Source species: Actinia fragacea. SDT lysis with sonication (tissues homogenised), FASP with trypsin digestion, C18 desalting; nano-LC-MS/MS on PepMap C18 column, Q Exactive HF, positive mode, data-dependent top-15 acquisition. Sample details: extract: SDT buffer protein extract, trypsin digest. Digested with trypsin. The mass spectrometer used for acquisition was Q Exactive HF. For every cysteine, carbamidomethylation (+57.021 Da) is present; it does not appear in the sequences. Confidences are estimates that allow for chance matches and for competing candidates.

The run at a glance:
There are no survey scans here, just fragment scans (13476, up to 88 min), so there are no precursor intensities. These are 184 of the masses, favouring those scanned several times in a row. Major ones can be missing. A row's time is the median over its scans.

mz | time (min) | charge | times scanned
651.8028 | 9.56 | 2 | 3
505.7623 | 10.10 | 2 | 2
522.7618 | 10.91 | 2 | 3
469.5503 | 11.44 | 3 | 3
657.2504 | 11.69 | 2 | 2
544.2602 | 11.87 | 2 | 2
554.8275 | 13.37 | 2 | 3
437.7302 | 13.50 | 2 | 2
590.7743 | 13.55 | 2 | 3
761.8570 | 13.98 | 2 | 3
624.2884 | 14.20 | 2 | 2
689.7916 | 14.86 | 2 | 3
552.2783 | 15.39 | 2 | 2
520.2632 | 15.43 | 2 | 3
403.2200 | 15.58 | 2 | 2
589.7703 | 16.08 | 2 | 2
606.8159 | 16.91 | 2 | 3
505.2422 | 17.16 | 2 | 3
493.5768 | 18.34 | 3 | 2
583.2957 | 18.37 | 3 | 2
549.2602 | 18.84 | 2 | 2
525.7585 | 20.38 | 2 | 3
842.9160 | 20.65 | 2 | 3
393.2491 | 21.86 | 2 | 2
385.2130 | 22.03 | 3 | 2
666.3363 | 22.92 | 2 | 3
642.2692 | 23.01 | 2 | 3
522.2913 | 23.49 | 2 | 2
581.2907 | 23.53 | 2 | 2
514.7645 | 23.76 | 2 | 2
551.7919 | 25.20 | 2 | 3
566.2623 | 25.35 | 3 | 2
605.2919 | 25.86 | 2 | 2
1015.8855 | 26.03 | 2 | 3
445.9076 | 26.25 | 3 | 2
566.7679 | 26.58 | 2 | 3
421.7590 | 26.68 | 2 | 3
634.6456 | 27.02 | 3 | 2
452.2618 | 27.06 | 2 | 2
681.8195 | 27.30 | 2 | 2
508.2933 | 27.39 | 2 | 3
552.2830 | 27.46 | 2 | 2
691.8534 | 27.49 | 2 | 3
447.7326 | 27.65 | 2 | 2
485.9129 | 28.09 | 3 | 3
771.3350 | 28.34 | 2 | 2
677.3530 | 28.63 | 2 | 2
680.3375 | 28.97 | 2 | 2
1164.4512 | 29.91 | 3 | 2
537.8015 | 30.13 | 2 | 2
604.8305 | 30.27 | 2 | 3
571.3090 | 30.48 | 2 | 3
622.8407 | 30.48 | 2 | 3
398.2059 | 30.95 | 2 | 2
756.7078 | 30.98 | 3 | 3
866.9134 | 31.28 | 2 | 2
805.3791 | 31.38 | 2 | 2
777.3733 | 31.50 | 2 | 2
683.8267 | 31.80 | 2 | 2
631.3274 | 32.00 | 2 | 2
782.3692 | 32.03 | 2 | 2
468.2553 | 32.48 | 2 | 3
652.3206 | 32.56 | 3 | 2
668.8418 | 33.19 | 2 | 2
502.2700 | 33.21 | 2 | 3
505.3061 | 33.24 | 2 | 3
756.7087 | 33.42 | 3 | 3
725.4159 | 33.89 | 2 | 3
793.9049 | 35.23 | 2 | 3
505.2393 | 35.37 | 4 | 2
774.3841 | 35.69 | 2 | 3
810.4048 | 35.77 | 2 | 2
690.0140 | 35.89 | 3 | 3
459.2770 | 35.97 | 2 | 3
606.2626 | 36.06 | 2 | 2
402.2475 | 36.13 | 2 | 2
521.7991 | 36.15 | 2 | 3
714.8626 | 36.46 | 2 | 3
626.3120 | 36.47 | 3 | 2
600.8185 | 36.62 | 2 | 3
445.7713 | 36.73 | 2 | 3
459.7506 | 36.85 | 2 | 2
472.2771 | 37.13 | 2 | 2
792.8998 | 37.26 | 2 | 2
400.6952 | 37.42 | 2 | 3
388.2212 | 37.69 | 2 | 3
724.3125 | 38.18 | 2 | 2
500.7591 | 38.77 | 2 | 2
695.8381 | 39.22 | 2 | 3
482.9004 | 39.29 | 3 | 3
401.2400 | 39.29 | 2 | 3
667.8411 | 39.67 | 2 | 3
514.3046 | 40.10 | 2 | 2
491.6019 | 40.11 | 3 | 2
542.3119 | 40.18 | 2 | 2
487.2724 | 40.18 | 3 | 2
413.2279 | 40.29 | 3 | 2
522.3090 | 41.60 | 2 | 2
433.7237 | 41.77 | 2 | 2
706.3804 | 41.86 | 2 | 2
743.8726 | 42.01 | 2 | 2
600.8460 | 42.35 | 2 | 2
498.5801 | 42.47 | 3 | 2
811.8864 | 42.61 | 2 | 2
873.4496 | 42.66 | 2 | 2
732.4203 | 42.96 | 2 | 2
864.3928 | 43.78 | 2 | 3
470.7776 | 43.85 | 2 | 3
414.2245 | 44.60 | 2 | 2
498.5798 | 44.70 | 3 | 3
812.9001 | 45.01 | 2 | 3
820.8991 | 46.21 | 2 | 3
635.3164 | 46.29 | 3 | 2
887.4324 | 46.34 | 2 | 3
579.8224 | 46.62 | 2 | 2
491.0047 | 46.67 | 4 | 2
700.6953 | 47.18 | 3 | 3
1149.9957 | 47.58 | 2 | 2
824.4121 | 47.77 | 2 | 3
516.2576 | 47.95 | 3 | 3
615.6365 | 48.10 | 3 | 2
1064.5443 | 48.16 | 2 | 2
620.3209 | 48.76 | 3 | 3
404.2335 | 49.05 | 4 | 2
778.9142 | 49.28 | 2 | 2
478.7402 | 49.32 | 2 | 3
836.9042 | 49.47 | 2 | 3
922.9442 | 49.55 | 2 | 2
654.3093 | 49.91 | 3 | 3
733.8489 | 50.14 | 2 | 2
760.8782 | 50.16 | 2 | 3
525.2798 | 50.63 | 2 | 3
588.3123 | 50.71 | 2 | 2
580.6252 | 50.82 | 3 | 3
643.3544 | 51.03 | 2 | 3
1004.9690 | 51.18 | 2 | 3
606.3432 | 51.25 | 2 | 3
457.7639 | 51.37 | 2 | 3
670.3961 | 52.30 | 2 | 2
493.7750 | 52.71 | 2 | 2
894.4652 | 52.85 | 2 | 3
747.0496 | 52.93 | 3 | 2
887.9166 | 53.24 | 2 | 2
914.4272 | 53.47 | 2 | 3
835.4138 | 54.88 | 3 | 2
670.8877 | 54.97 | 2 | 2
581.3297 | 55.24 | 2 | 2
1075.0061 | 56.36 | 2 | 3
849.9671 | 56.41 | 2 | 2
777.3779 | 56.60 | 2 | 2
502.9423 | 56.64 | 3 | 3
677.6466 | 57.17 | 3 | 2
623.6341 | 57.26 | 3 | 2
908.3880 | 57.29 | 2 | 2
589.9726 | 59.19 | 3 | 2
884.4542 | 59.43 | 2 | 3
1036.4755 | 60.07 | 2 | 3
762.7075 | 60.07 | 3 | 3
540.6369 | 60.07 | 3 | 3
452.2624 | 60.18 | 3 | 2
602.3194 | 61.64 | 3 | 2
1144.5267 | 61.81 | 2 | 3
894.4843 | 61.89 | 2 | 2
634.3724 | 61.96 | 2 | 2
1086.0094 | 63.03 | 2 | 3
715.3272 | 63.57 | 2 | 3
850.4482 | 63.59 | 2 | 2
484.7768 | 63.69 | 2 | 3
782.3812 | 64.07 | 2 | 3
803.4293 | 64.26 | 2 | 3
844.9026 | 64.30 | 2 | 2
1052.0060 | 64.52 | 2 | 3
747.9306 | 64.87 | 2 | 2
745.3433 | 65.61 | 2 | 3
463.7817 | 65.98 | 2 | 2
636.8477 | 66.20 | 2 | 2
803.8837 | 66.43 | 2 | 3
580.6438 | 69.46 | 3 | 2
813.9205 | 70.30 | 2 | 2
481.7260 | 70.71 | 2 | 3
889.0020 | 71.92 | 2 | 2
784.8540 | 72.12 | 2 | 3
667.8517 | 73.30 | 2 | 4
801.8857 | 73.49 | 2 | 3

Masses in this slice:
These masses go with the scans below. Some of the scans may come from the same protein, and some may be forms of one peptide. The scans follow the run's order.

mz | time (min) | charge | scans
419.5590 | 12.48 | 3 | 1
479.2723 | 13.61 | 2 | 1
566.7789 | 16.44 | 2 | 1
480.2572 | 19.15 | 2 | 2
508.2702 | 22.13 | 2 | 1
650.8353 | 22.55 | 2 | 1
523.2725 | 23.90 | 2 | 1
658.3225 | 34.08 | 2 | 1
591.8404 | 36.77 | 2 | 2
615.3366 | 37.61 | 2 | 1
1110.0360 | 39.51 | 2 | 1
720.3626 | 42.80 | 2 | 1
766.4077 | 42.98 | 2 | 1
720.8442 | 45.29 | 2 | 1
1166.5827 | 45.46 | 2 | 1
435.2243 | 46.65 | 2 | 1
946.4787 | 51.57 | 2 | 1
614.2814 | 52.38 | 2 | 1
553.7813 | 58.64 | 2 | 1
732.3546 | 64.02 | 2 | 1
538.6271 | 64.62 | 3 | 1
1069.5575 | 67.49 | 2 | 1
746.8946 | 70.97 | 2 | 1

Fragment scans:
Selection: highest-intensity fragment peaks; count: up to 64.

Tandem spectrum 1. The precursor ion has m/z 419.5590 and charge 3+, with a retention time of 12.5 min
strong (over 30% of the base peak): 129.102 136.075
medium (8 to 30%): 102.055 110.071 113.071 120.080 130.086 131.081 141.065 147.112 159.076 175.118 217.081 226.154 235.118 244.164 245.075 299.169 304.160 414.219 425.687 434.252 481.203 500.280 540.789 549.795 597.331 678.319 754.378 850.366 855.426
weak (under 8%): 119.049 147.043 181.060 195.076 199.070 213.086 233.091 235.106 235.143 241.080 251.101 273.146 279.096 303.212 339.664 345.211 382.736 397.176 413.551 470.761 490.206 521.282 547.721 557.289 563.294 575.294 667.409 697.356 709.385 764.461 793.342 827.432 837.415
Assignment: GTGTINRPDTPK - confident, 99%
Interpreted peaks: 147.11 [y1], 244.16 [y2], 345.21 [y3], 557.29 [y5], 827.43 [y7], 414.22 [y7^2], 470.76 [y8^2], 521.28 [y9^2], 549.80 [y10^2], 159.08 [b2], 129.10 [y1-H2O], 130.09 [y1-NH3], 226.15 [y2-H2O], 540.79 [y10-H2O^2], 141.07 [b2-H2O], 131.08 [a2], 413.55 [precursor-H2O^3]

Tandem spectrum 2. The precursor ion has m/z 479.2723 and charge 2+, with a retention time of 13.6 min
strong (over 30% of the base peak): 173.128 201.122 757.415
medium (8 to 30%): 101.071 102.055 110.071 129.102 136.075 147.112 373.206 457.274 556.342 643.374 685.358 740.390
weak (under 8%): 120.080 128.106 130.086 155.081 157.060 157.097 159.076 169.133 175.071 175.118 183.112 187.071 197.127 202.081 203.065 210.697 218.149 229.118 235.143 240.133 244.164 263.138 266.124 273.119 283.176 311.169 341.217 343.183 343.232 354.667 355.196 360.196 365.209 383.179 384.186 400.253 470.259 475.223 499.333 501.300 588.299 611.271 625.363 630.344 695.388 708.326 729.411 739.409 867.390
Assignment: TVNSVGGPVK - confident, 99%
Interpreted peaks: 147.11 [y1], 343.23 [y3], 400.25 [y4], 457.27 [y5], 556.34 [y6], 643.37 [y7], 757.42 [y8], 201.12 [b2], 129.10 [y1-H2O], 130.09 [y1-NH3], 625.36 [y7-H2O], 739.41 [y8-H2O], 740.39 [y8-NH3], 183.11 [b2-H2O], 384.19 [b4-H2O], 173.13 [a2], 155.08 [internal GP], 157.10 [internal VG], 169.13 [internal PV-CO], 197.13 [internal PV], 202.08 [internal NS], 311.17 [internal VGGP]

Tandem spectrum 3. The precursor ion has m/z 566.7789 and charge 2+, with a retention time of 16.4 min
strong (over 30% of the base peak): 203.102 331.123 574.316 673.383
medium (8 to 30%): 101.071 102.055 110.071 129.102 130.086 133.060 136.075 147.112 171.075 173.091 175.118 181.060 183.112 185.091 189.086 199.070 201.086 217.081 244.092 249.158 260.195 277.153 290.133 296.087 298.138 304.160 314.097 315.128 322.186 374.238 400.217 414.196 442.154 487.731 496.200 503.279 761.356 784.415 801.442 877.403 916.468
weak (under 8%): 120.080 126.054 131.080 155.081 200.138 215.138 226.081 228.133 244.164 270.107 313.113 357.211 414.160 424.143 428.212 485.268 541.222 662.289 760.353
Assignment: ESDQVAENIK - confident, 99%
Interpreted peaks: 147.11 [y1], 260.20 [y2], 374.24 [y3], 503.28 [y4], 574.32 [y5], 673.38 [y6], 801.44 [y7], 916.47 [y8], 217.08 [b2], 129.10 [y1-H2O], 130.09 [y1-NH3], 357.21 [y3-NH3], 485.27 [y4-H2O], 784.42 [y7-NH3], 199.07 [b2-H2O], 314.10 [b3-H2O], 442.15 [b4-H2O], 541.22 [b5-H2O], 102.06 [a1], 189.09 [a2], 173.09 [internal AE-CO], 200.14 [internal QV-CO], 201.09 [internal AE], 228.13 [internal QV], 244.09 [internal DQ], 313.11 [internal SDQ-H2O], 315.13 [internal AEN], 331.12 [internal SDQ], 414.20 [internal DQVA], 428.21 [internal QVAE], 101.07 [imm(Q)]

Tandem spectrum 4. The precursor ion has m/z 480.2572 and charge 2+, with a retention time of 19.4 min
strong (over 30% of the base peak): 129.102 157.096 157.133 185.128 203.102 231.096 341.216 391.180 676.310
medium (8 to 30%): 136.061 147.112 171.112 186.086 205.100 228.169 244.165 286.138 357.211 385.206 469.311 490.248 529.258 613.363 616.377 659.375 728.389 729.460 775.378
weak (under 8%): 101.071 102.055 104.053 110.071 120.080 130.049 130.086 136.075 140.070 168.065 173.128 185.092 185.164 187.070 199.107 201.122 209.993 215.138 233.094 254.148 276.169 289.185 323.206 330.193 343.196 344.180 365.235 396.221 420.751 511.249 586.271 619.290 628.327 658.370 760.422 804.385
Assignment: AIVGEVKDE - confident, 99%
Interpreted peaks: 391.18 [y3], 490.25 [y4], 619.29 [y5], 676.31 [y6], 775.38 [y7], 185.13 [b2], 341.22 [b4], 130.05 [y1-H2O], 323.21 [b4-H2O], 157.13 [a2], 286.14 [internal VGE], 343.20 [internal VKD], 357.21 [internal EVK], 385.21 [internal VGEV], 102.06 [imm(E)]

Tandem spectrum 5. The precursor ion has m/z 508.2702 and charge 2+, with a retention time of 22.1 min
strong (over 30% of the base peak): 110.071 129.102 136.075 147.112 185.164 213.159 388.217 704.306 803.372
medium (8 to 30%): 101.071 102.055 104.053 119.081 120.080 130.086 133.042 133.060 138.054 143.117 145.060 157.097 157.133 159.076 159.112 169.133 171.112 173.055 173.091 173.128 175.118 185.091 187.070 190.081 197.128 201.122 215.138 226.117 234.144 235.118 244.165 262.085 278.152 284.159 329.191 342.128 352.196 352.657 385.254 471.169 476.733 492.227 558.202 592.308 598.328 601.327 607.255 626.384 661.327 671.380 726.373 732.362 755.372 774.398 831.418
Assignment: IVVPDEESK - confident, 99%
Interpreted peaks: 147.11 [y1], 234.14 [y2], 492.23 [y4], 607.26 [y5], 704.31 [y6], 352.66 [y6^2], 803.37 [y7], 213.16 [b2], 129.10 [y1-H2O], 130.09 [y1-NH3], 185.16 [a2], 342.13 [internal PDE], 471.17 [internal PDEE], 558.20 [internal PDEES], 102.06 [imm(E)]

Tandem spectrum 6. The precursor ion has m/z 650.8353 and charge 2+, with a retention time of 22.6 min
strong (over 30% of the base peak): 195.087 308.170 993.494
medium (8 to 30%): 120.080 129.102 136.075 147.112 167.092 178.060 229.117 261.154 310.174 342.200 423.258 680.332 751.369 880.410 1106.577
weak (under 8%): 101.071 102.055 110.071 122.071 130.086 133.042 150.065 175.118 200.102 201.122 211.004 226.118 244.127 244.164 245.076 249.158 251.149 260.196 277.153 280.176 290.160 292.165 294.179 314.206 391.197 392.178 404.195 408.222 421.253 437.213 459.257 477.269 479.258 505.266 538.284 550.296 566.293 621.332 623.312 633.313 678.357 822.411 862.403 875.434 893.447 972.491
Assignment: GHILEAGGSAFNK - confident, 99%
Interpreted peaks: 147.11 [y1], 261.15 [y2], 408.22 [y3], 479.26 [y4], 566.29 [y5], 623.31 [y6], 680.33 [y7], 751.37 [y8], 880.41 [y9], 993.49 [y10], 1106.58 [y11], 195.09 [b2], 308.17 [b3], 421.25 [b4], 550.30 [b5], 621.33 [b6], 678.36 [b7], 822.41 [b9], 893.45 [b10], 129.10 [y1-H2O], 130.09 [y1-NH3], 244.13 [y2-NH3], 391.20 [y3-NH3], 862.40 [y9-H2O], 290.16 [b3-H2O], 875.43 [b10-H2O], 167.09 [a2], 280.18 [a3], 251.15 [internal HI], 102.06 [imm(E)], 110.07 [imm(H)], 120.08 [imm(F)]

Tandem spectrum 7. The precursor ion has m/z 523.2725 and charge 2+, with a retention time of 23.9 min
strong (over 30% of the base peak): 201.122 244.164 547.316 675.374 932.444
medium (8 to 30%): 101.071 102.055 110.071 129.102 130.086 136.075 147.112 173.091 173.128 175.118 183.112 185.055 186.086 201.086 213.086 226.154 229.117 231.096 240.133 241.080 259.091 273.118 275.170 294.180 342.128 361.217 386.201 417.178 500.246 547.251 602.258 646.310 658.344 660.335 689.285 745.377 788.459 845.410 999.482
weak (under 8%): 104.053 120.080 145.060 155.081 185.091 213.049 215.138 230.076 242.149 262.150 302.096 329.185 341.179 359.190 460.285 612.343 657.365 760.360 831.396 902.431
Assignment: ISGQLGMDPK - confident, 99%
Interpreted peaks: 147.11 [y1], 244.16 [y2], 359.19 [y3], 547.25 [y5], 660.34 [y6], 845.41 [y8], 932.44 [y9], 201.12 [b2], 386.20 [b4], 129.10 [y1-H2O], 130.09 [y1-NH3], 226.15 [y2-H2O], 341.18 [y3-H2O], 183.11 [b2-H2O], 240.13 [b3-H2O], 173.13 [a2], 273.12 [internal SGQ], 417.18 [internal LGMD], 101.07 [imm(Q)], 104.05 [imm(M)]

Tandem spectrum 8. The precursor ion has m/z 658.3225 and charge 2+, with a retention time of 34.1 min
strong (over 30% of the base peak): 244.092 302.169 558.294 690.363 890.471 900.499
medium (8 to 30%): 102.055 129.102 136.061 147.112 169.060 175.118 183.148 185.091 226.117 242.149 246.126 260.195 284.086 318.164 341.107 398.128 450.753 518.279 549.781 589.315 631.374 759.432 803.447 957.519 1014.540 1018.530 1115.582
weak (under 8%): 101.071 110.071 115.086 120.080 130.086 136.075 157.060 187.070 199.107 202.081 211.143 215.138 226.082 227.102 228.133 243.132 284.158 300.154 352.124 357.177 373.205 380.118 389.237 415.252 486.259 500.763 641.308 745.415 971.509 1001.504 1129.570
Assignment: EGDGGPLTAEELK - confident, 99%
Interpreted peaks: 147.11 [y1], 260.20 [y2], 389.24 [y3], 518.28 [y4], 589.32 [y5], 690.36 [y6], 803.45 [y7], 900.50 [y8], 450.75 [y8^2], 957.52 [y9], 1014.54 [y10], 1129.57 [y11], 187.07 [b2], 129.10 [y1-H2O], 130.09 [y1-NH3], 169.06 [b2-H2O], 284.09 [b3-H2O], 341.11 [b4-H2O], 398.13 [b5-H2O], 102.06 [a1], 641.31 [internal PLTAEE]

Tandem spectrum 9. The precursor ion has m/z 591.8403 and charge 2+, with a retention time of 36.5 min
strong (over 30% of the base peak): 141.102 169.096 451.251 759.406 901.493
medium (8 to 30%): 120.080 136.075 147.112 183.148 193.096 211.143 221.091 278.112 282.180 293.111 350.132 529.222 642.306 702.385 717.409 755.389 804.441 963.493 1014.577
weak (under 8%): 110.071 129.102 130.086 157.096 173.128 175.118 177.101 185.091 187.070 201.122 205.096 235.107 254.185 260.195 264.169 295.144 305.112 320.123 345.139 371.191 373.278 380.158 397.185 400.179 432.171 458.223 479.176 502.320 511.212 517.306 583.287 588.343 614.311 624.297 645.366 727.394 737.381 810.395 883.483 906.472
Assignment: NLDAVEPALIK - unlikely, 25%; else something unlisted - likely, 75%
Interpreted peaks: 147.11 [y1], 260.20 [y2], 373.28 [y3], 642.31 [b6], 810.40 [b8], 129.10 [y1-H2O], 130.09 [y1-NH3], 624.30 [b6-H2O], 614.31 [a6]

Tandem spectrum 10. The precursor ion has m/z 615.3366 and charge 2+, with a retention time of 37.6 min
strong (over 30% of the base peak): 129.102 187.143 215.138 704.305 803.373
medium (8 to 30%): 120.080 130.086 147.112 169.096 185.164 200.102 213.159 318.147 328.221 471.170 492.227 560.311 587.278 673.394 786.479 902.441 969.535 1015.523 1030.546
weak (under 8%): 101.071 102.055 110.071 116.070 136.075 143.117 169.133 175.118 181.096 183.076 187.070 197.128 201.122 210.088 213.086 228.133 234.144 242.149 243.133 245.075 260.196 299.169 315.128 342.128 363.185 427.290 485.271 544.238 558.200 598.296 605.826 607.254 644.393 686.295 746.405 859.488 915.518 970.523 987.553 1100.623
Against scan 5, the neutral mass is about 214.13 Da heavier. Recurring here: that scan's y1, y2, y4, y5, y6 and y7. Shifted by that mass: scan 5's b2 to 427.29 (b4 here).
Assignment: TIIVVPDEESK - confident, 99%
Interpreted peaks: 147.11 [y1], 234.14 [y2], 363.19 [y3], 492.23 [y4], 607.25 [y5], 704.31 [y6], 803.37 [y7], 902.44 [y8], 1015.52 [y9], 215.14 [b2], 328.22 [b3], 427.29 [b4], 129.10 [y1-H2O], 130.09 [y1-NH3], 686.30 [y6-H2O], 197.13 [b2-H2O], 187.14 [a2], 185.16 [internal IV-CO], 213.09 [internal PD], 213.16 [internal IV], 245.08 [internal DE], 342.13 [internal PDE], 471.17 [internal PDEE], 558.20 [internal PDEES], 102.06 [imm(E)]

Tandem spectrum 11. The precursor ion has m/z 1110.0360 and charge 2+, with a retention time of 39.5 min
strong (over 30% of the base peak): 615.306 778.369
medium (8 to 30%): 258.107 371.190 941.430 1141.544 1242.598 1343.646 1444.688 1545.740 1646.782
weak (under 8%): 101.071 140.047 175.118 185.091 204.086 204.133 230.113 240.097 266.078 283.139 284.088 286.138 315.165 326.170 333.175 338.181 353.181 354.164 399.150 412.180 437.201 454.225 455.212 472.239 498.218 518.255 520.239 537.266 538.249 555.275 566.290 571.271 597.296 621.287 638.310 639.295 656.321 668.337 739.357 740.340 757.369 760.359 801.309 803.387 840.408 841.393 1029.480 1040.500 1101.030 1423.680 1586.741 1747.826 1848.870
Assignment: QEITTTTTTTTVYYPGQEGK - confident, 99%
Interpreted peaks: 204.13 [y2], 333.18 [y3], 518.26 [y5], 615.31 [y6], 778.37 [y7], 941.43 [y8], 1040.50 [y9], 1141.54 [y10], 1242.60 [y11], 1343.65 [y12], 1444.69 [y13], 1545.74 [y14], 1646.78 [y15], 1747.83 [y16], 1848.87 [y17], 258.11 [b2], 371.19 [b3], 472.24 [b4], 315.17 [y3-H2O], 597.30 [y6-H2O], 760.36 [y7-H2O], 240.10 [b2-H2O], 353.18 [b3-H2O], 354.16 [b3-NH3], 454.23 [b4-H2O], 455.21 [b4-NH3], 555.28 [b5-H2O], 656.32 [b6-H2O], 757.37 [b7-H2O], 1423.68 [b13-H2O], 1586.74 [b14-H2O], 101.07 [a1], 230.11 [a2], 1101.03 [precursor-H2O^2], 283.14 [internal PGQ], 412.18 [internal PGQE]

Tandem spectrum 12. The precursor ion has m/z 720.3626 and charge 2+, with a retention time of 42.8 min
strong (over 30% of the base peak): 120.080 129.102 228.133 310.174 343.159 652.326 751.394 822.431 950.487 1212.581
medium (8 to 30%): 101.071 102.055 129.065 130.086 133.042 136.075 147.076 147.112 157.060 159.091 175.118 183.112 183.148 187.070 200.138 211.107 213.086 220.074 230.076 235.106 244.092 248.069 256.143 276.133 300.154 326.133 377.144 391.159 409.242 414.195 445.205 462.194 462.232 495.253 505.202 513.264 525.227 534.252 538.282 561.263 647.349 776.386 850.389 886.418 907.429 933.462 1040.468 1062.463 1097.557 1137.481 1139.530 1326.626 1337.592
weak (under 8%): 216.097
Assignment: INDFQAVNEVYK - confident, 99%
Interpreted peaks: 147.11 [y1], 310.17 [y2], 409.24 [y3], 538.28 [y4], 652.33 [y5], 751.39 [y6], 822.43 [y7], 950.49 [y8], 1097.56 [y9], 1212.58 [y10], 1326.63 [y11], 228.13 [b2], 343.16 [b3], 129.10 [y1-H2O], 130.09 [y1-NH3], 933.46 [y8-NH3], 211.11 [b2-NH3], 326.13 [b3-NH3], 200.14 [a2], 216.10 [internal NE-CO], 230.08 [internal ND], 244.09 [internal NE], 276.13 [internal FQ], 377.14 [internal NDF], 391.16 [internal DFQ], 414.20 [internal AVNE], 462.19 [internal DFQA], 505.20 [internal NDFQ], 101.07 [imm(Q)], 102.06 [imm(E)], 120.08 [imm(F)], 136.08 [imm(Y)]

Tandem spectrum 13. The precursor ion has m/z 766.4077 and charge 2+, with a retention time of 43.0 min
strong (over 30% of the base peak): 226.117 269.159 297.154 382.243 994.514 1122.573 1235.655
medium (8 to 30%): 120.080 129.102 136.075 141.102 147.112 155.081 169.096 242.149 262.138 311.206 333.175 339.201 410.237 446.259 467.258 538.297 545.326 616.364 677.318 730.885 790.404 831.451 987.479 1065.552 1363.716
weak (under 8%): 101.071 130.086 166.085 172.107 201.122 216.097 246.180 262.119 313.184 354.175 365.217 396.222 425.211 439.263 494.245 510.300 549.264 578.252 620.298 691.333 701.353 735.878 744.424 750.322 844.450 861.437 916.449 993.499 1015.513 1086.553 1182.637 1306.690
Assignment: APGAIGAYSQAVIADK - confident, 99%
Interpreted peaks: 147.11 [y1], 262.14 [y2], 333.18 [y3], 446.26 [y4], 545.33 [y5], 616.36 [y6], 744.42 [y7], 831.45 [y8], 994.51 [y9], 1065.55 [y10], 1122.57 [y11], 1235.66 [y12], 1306.69 [y13], 1363.72 [y14], 730.89 [y15^2], 169.10 [b2], 226.12 [b3], 297.15 [b4], 410.24 [b5], 467.26 [b6], 538.30 [b7], 701.35 [b8], 916.45 [b10], 987.48 [b11], 1086.55 [b12], 129.10 [y1-H2O], 130.09 [y1-NH3], 141.10 [a2], 269.16 [a4], 382.24 [a5], 439.26 [a6], 510.30 [a7], 155.08 [internal PG], 216.10 [internal SQ], 242.15 [internal GAI], 313.18 [internal AIGA], 339.20 [internal PGAI], 396.22 [internal PGAIG], 101.07 [imm(Q)], 136.08 [imm(Y)]

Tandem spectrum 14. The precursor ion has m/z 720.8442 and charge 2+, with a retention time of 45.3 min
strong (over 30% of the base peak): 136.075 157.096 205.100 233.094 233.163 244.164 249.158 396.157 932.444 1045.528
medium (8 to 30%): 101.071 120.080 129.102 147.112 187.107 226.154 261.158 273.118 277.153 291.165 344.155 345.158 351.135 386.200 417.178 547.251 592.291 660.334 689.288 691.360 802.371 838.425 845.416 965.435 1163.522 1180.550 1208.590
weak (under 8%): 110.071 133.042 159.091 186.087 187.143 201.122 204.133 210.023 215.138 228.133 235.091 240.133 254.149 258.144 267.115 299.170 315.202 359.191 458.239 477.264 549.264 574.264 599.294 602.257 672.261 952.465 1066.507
Relative to scan 7, this peptide measures about 395.14 Da heavier. The peaks in common include scan 7's y1, y2, y3, y5, y6, y8 and y9.
Assignment: TMYISGQLGMDPK - confident, 99%
Interpreted peaks: 147.11 [y1], 244.16 [y2], 359.19 [y3], 547.25 [y5], 660.33 [y6], 845.42 [y8], 932.44 [y9], 1045.53 [y10], 1208.59 [y11], 233.09 [b2], 396.16 [b3], 129.10 [y1-H2O], 226.15 [y2-H2O], 205.10 [a2], 186.09 [internal GQ], 201.12 [internal IS], 240.13 [internal ISG-H2O], 249.16 [internal YI-CO], 258.14 [internal ISG], 273.12 [internal SGQ], 277.15 [internal YI], 299.17 [internal GQL], 386.20 [internal ISGQ], 417.18 [internal LGMD], 101.07 [imm(Q)], 136.08 [imm(Y)]

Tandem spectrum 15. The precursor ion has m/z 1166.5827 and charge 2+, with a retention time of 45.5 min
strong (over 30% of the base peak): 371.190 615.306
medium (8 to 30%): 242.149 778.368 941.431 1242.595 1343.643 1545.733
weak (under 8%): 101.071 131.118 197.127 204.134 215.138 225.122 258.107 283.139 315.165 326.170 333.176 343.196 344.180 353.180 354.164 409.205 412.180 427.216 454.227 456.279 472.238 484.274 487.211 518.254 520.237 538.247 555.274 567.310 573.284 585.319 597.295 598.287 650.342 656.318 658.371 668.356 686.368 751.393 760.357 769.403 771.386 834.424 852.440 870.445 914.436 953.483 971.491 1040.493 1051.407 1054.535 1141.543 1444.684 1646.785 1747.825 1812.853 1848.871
Relative to scan 11, the neutral mass is about 113.09 Da heavier. Recurring here: that scan's y10, y11, y12, y13, y14, y15, y16 and y17. Moved by the same mass: that scan's b2 to 371.19 (b3 here), b3 to 484.27 (b4 here), b4 to 585.32 (b5 here).
Assignment: LQEITTTTTTTTVYYPGQEGK - confident, 99%
Interpreted peaks: 204.13 [y2], 333.18 [y3], 518.25 [y5], 615.31 [y6], 778.37 [y7], 941.43 [y8], 1040.49 [y9], 1141.54 [y10], 1242.60 [y11], 1343.64 [y12], 1444.68 [y13], 1545.73 [y14], 1646.79 [y15], 1747.83 [y16], 1848.87 [y17], 242.15 [b2], 371.19 [b3], 484.27 [b4], 585.32 [b5], 686.37 [b6], 315.17 [y3-H2O], 597.30 [y6-H2O], 598.29 [y6-NH3], 760.36 [y7-H2O], 225.12 [b2-NH3], 353.18 [b3-H2O], 354.16 [b3-NH3], 567.31 [b5-H2O], 668.36 [b6-H2O], 769.40 [b7-H2O], 870.45 [b8-H2O], 971.49 [b9-H2O], 343.20 [a3], 456.28 [a4], 658.37 [a6], 197.13 [internal IT-H2O], 215.14 [internal IT], 258.11 [internal QE], 283.14 [internal PGQ], 326.17 [internal EIT-H2O], 344.18 [internal EIT], 412.18 [internal PGQE], 472.24 [internal QEIT], 101.07 [imm(Q)]

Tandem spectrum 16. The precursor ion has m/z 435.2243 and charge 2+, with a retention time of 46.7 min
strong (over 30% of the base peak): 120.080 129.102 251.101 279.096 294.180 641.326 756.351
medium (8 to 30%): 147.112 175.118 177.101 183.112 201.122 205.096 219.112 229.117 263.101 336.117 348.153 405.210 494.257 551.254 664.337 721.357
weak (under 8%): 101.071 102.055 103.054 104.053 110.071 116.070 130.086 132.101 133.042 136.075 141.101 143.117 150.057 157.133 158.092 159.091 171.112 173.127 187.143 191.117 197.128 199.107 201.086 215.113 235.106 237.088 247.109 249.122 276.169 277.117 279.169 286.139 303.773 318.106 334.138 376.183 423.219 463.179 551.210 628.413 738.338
Assignment: LDFAEFK - probable, 95%
Interpreted peaks: 147.11 [y1], 294.18 [y2], 423.22 [y3], 494.26 [y4], 641.33 [y5], 756.35 [y6], 229.12 [b2], 376.18 [b3], 129.10 [y1-H2O], 130.09 [y1-NH3], 276.17 [y2-H2O], 405.21 [y3-H2O], 738.34 [y6-H2O], 201.12 [a2], 191.12 [internal FA-CO], 201.09 [internal AE], 219.11 [internal FA], 235.11 [internal DF-CO], 249.12 [internal EF-CO], 263.10 [internal DF], 277.12 [internal EF], 334.14 [internal DFA], 348.15 [internal FAE], 463.18 [internal DFAE], 102.06 [imm(E)], 120.08 [imm(F)]

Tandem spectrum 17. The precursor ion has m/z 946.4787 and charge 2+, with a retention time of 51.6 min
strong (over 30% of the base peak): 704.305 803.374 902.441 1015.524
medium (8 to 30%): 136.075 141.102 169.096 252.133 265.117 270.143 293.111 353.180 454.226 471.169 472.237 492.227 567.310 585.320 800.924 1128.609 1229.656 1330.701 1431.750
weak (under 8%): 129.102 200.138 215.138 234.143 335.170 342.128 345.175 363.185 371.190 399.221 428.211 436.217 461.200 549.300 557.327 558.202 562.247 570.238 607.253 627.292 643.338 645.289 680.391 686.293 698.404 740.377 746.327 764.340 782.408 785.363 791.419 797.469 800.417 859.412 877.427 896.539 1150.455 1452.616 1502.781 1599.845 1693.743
Compared with scan 10, the neutral mass is about 662.28 Da heavier. The peaks in common include scan 10's y2, y3, y4, y5, y6, y7, y8 and y9. Moved by the same mass: that scan's b2 to 877.43 (b8 here).
Assignment: YEPATTTIIVVPDEESK - confident, 99%
Interpreted peaks: 234.14 [y2], 363.19 [y3], 492.23 [y4], 607.25 [y5], 704.31 [y6], 803.37 [y7], 902.44 [y8], 1015.52 [y9], 1128.61 [y10], 1229.66 [y11], 1330.70 [y12], 1431.75 [y13], 1502.78 [y14], 1599.85 [y15], 800.42 [y15^2], 293.11 [b2], 461.20 [b4], 562.25 [b5], 764.34 [b7], 877.43 [b8], 129.10 [y1-H2O], 345.18 [y3-H2O], 686.29 [y6-H2O], 785.36 [y7-H2O], 791.42 [y15-H2O^2], 645.29 [b6-H2O], 746.33 [b7-H2O], 859.41 [b8-H2O], 265.12 [a2], 141.10 [internal PA-CO], 169.10 [internal PA], 215.14 [internal TI], 252.13 [internal PAT-H2O], 270.14 [internal PAT], 342.13 [internal PDE], 371.19 [internal PATT], 471.17 [internal PDEE], 472.24 [internal PATTT], 558.20 [internal PDEES], 585.32 [internal PATTTI], 136.08 [imm(Y)], 800.92 [y15^2 M+1]

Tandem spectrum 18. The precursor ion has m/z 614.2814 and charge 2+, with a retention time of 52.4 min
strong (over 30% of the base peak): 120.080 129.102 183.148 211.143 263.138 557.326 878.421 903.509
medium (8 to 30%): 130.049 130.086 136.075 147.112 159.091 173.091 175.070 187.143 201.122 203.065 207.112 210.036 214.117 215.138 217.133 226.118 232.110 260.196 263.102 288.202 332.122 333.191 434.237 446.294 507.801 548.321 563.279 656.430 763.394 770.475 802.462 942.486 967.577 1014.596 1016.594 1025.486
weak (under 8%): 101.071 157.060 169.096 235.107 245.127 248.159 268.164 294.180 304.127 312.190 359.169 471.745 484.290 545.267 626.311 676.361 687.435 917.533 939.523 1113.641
Assignment: DSFDSIETWK - confident, 99%
Interpreted peaks: 147.11 [y1], 333.19 [y2], 434.24 [y3], 563.28 [y4], 676.36 [y5], 763.39 [y6], 878.42 [y7], 1025.49 [y8], 203.07 [b2], 129.10 [y1-H2O], 130.09 [y1-NH3], 545.27 [y4-H2O], 332.12 [b3-H2O], 175.07 [a2], 120.08 [imm(F)], 159.09 [imm(W)]

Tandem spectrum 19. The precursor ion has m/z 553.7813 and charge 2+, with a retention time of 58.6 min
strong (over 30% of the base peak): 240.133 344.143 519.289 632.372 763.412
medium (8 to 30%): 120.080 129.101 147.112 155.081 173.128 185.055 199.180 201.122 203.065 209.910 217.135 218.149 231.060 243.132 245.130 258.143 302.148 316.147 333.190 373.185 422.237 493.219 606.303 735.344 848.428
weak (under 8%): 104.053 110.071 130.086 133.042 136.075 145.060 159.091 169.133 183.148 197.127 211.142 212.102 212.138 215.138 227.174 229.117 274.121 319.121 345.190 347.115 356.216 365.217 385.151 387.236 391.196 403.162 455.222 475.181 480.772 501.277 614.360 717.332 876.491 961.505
Assignment: DDIMLPGFAK - confident, 99%
Interpreted peaks: 147.11 [y1], 218.15 [y2], 365.22 [y3], 422.24 [y4], 519.29 [y5], 632.37 [y6], 763.41 [y7], 876.49 [y8], 231.06 [b2], 344.14 [b3], 475.18 [b4], 129.10 [y1-H2O], 130.09 [y1-NH3], 201.12 [y2-NH3], 203.07 [a2], 316.15 [a3], 155.08 [internal PG], 183.15 [internal LP-CO], 211.14 [internal LP], 217.14 [internal IM-CO], 229.12 [internal DI], 245.13 [internal IM], 302.15 [internal PGF], 373.19 [internal PGFA], 104.05 [imm(M)], 120.08 [imm(F)]

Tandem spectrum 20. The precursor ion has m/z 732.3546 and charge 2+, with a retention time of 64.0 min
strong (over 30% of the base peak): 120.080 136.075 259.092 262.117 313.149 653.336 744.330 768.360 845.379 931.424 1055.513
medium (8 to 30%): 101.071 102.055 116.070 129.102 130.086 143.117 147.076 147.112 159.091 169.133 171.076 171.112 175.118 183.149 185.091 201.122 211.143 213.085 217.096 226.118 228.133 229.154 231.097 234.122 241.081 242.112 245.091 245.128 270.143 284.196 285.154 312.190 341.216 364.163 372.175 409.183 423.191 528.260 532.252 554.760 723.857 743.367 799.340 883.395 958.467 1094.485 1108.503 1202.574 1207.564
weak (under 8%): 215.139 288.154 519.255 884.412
Assignment: FNFPLTPDEMPR - confident, 99%
Interpreted peaks: 175.12 [y1], 532.25 [y4], 744.33 [y6], 845.38 [y7], 423.19 [y7^2], 958.47 [y8], 1055.51 [y9], 528.26 [y9^2], 1202.57 [y10], 262.12 [b2], 409.18 [b3], 519.26 [y9-H2O^2], 245.09 [b2-NH3], 234.12 [a2], 183.15 [internal PL-CO], 185.09 [internal PD-CO], 211.14 [internal PL], 213.09 [internal PD], 215.14 [internal LT], 245.13 [internal FP], 312.19 [internal PLT], 102.06 [imm(E)], 120.08 [imm(F)]

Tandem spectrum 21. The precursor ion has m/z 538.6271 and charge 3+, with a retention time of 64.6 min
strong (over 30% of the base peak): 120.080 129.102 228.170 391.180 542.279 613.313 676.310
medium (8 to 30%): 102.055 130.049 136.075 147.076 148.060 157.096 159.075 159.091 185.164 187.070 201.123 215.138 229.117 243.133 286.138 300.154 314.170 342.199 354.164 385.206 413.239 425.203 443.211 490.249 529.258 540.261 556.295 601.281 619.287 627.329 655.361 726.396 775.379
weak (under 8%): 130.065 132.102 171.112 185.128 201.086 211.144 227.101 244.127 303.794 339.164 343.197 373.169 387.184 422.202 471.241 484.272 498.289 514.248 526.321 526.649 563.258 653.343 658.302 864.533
Relative to scan 4, the neutral mass is about 654.36 Da heavier. Recurring here: that scan's y3, y4, y5, y6 and y7.
Assignment: VEIEAIAIVGEVKDE - confident, 99%
Interpreted peaks: 148.06 [y1], 391.18 [y3], 490.25 [y4], 619.29 [y5], 676.31 [y6], 775.38 [y7], 229.12 [b2], 342.20 [b3], 471.24 [b4], 542.28 [b5], 655.36 [b6], 726.40 [b7], 130.05 [y1-H2O], 373.17 [y3-H2O], 601.28 [y5-H2O], 658.30 [y6-H2O], 201.12 [a2], 286.14 [internal VGE], 314.17 [internal IEA], 343.20 [internal VKD], 385.21 [internal EAIA], 443.21 [internal EIEA], 102.06 [imm(E)]

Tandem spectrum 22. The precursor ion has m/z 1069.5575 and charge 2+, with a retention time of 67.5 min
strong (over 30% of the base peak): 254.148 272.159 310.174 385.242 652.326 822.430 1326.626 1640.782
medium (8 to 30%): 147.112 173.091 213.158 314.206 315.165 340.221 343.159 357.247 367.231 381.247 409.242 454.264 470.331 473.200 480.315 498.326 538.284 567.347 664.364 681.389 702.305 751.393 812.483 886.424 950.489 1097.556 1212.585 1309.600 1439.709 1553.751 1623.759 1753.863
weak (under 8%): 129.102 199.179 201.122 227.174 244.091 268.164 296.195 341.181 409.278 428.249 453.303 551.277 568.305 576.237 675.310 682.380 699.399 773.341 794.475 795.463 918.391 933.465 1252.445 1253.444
Compared with scan 12, the neutral mass is about 698.39 Da heavier. Shared peaks include that scan's y4, y5, y6, y7, y8, y9, y10 and y11.
Assignment: TTVLLGNINDFQAVNEVYK - probable, 90%; else TTVLGLNINDFQAVNEVYK - unlikely, 5%
Interpreted peaks (first sequence): 147.11 [y1], 310.17 [y2], 409.24 [y3], 538.28 [y4], 652.33 [y5], 751.39 [y6], 822.43 [y7], 950.49 [y8], 1097.56 [y9], 1212.59 [y10], 1326.63 [y11], 1439.71 [y12], 1553.75 [y13], 699.40 [b7], 812.48 [b8], 129.10 [y1-H2O], 933.47 [y8-NH3], 1309.60 [y11-NH3], 567.35 [b6-H2O], 681.39 [b7-H2O], 682.38 [b7-NH3], 794.48 [b8-H2O], 795.46 [b8-NH3], 199.18 [internal LL-CO], 201.12 [internal TV], 213.16 [internal VL], 227.17 [internal LL], 244.09 [internal NE], 296.20 [internal TVL-H2O], 314.21 [internal TVL], 343.16 [internal IND]

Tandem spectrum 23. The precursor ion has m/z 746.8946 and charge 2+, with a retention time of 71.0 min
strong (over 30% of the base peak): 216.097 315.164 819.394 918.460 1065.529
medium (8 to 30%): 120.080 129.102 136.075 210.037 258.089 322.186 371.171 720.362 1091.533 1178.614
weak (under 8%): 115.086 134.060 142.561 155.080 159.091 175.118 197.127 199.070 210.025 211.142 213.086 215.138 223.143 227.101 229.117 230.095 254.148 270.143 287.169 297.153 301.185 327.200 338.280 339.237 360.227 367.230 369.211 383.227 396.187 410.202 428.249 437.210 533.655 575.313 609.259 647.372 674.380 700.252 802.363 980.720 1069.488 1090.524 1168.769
Assignment: TNVLFVPLGDDFR - confident, 99%
Interpreted peaks: 175.12 [y1], 322.19 [y2], 437.21 [y3], 609.26 [y5], 819.39 [y7], 410.20 [y7^2], 918.46 [y8], 1065.53 [y9], 1178.61 [y10], 216.10 [b2], 315.16 [b3], 428.25 [b4], 575.31 [b5], 674.38 [b6], 802.36 [y7-NH3], 199.07 [b2-NH3], 297.15 [b3-H2O], 287.17 [a3], 197.13 [internal VP], 211.14 [internal PL], 327.20 [internal NVL], 360.23 [internal VLF], 367.23 [internal VPLG], 120.08 [imm(F)]

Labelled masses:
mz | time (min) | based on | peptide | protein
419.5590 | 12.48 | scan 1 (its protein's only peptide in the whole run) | GTGTINRPDTPK | Hydrocephalus-inducing protein-like (A0A6P8IK96) (rests on one peptide)
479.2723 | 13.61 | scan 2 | TVNSVGGPVK | Band 4.1-like protein 1 (A0A6P8HGD4)
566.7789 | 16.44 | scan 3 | ESDQVAENIK | Band 4.1-like protein 1 (A0A6P8HGD4)
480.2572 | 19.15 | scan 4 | AIVGEVKDE | 2-iminobutanoate/2-iminopropanoate deaminase-like isoform X2 (A0A6P8HGF7)
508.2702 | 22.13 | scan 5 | IVVPDEESK | Band 4.1-like protein 1 (A0A6P8HGD4)
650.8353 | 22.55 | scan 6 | GHILEAGGSAFNK | 2-iminobutanoate/2-iminopropanoate deaminase-like isoform X2 (A0A6P8HGF7)
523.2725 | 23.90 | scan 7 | ISGQLGMDPK | 2-iminobutanoate/2-iminopropanoate deaminase-like isoform X2 (A0A6P8HGF7)
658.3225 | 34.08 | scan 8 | EGDGGPLTAEELK | Band 4.1-like protein 1 (A0A6P8HGD4)
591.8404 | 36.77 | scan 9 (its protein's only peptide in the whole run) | NLDAVEPALIK (only a guess) | Polycystic kidney disease protein 1-like 2 (A0A6P8H7H2), if the peptide is right (rests on one peptide)
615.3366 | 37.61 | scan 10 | TIIVVPDEESK | Band 4.1-like protein 1 (A0A6P8HGD4)
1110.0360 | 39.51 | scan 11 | QEITTTTTTTTVYYPGQEGK | Band 4.1-like protein 1 (A0A6P8HGD4)
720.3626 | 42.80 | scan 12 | INDFQAVNEVYK | 2-iminobutanoate/2-iminopropanoate deaminase-like isoform X2 (A0A6P8HGF7)
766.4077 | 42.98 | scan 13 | APGAIGAYSQAVIADK | 2-iminobutanoate/2-iminopropanoate deaminase-like isoform X2 (A0A6P8HGF7)
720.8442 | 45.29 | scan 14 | TMYISGQLGMDPK | 2-iminobutanoate/2-iminopropanoate deaminase-like isoform X2 (A0A6P8HGF7)
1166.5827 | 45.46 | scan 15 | LQEITTTTTTTTVYYPGQEGK | Band 4.1-like protein 1 (A0A6P8HGD4)
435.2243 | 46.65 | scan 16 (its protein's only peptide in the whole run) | LDFAEFK | Calcyphosin-like protein isoform X1 (A0A6P8I8T6) (rests on one peptide)
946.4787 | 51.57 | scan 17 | YEPATTTIIVVPDEESK | Band 4.1-like protein 1 (A0A6P8HGD4)
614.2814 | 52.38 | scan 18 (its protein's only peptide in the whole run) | DSFDSIETWK | Ras-related protein Rab-23 (A0A6P8HV02) (rests on one peptide)
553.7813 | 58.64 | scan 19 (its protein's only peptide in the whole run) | DDIMLPGFAK | Ferritin (A0A6P8HU65) (rests on one peptide)
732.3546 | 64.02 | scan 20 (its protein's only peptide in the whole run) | FNFPLTPDEMPR | Uncharacterized protein LOC116287885 (A0A6P8HCN5) (rests on one peptide)
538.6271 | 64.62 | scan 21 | VEIEAIAIVGEVKDE | 2-iminobutanoate/2-iminopropanoate deaminase-like isoform X2 (A0A6P8HGF7)
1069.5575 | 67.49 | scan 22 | TTVLLGNINDFQAVNEVYK | 2-iminobutanoate/2-iminopropanoate deaminase-like isoform X2 (A0A6P8HGF7)
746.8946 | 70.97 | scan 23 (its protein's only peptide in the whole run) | TNVLFVPLGDDFR | Alpha-mannosidase (A0A6P8I7D4) (rests on one peptide)

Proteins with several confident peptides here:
- Scans 2, 3, 5, 8, 10, 11, 15 and 17: 8 peptides of Band 4.1-like protein 1 (LOC116288924, A0A6P8HGD4, Actinia tenebrosa). These scans cover residues 363-379, 432-452, 674-683, 728-737 and 840-852 of its 938 residues.
- Scans 4, 6, 7, 12, 13, 14, 21 and 22: 8 peptides of 2-iminobutanoate/2-iminopropanoate deaminase-like isoform X2 (LOC116288938, A0A6P8HGF7, Actinia tenebrosa). These scans cover residues 22-50, 71-83, 87-105 and 129-143 of its 143 residues.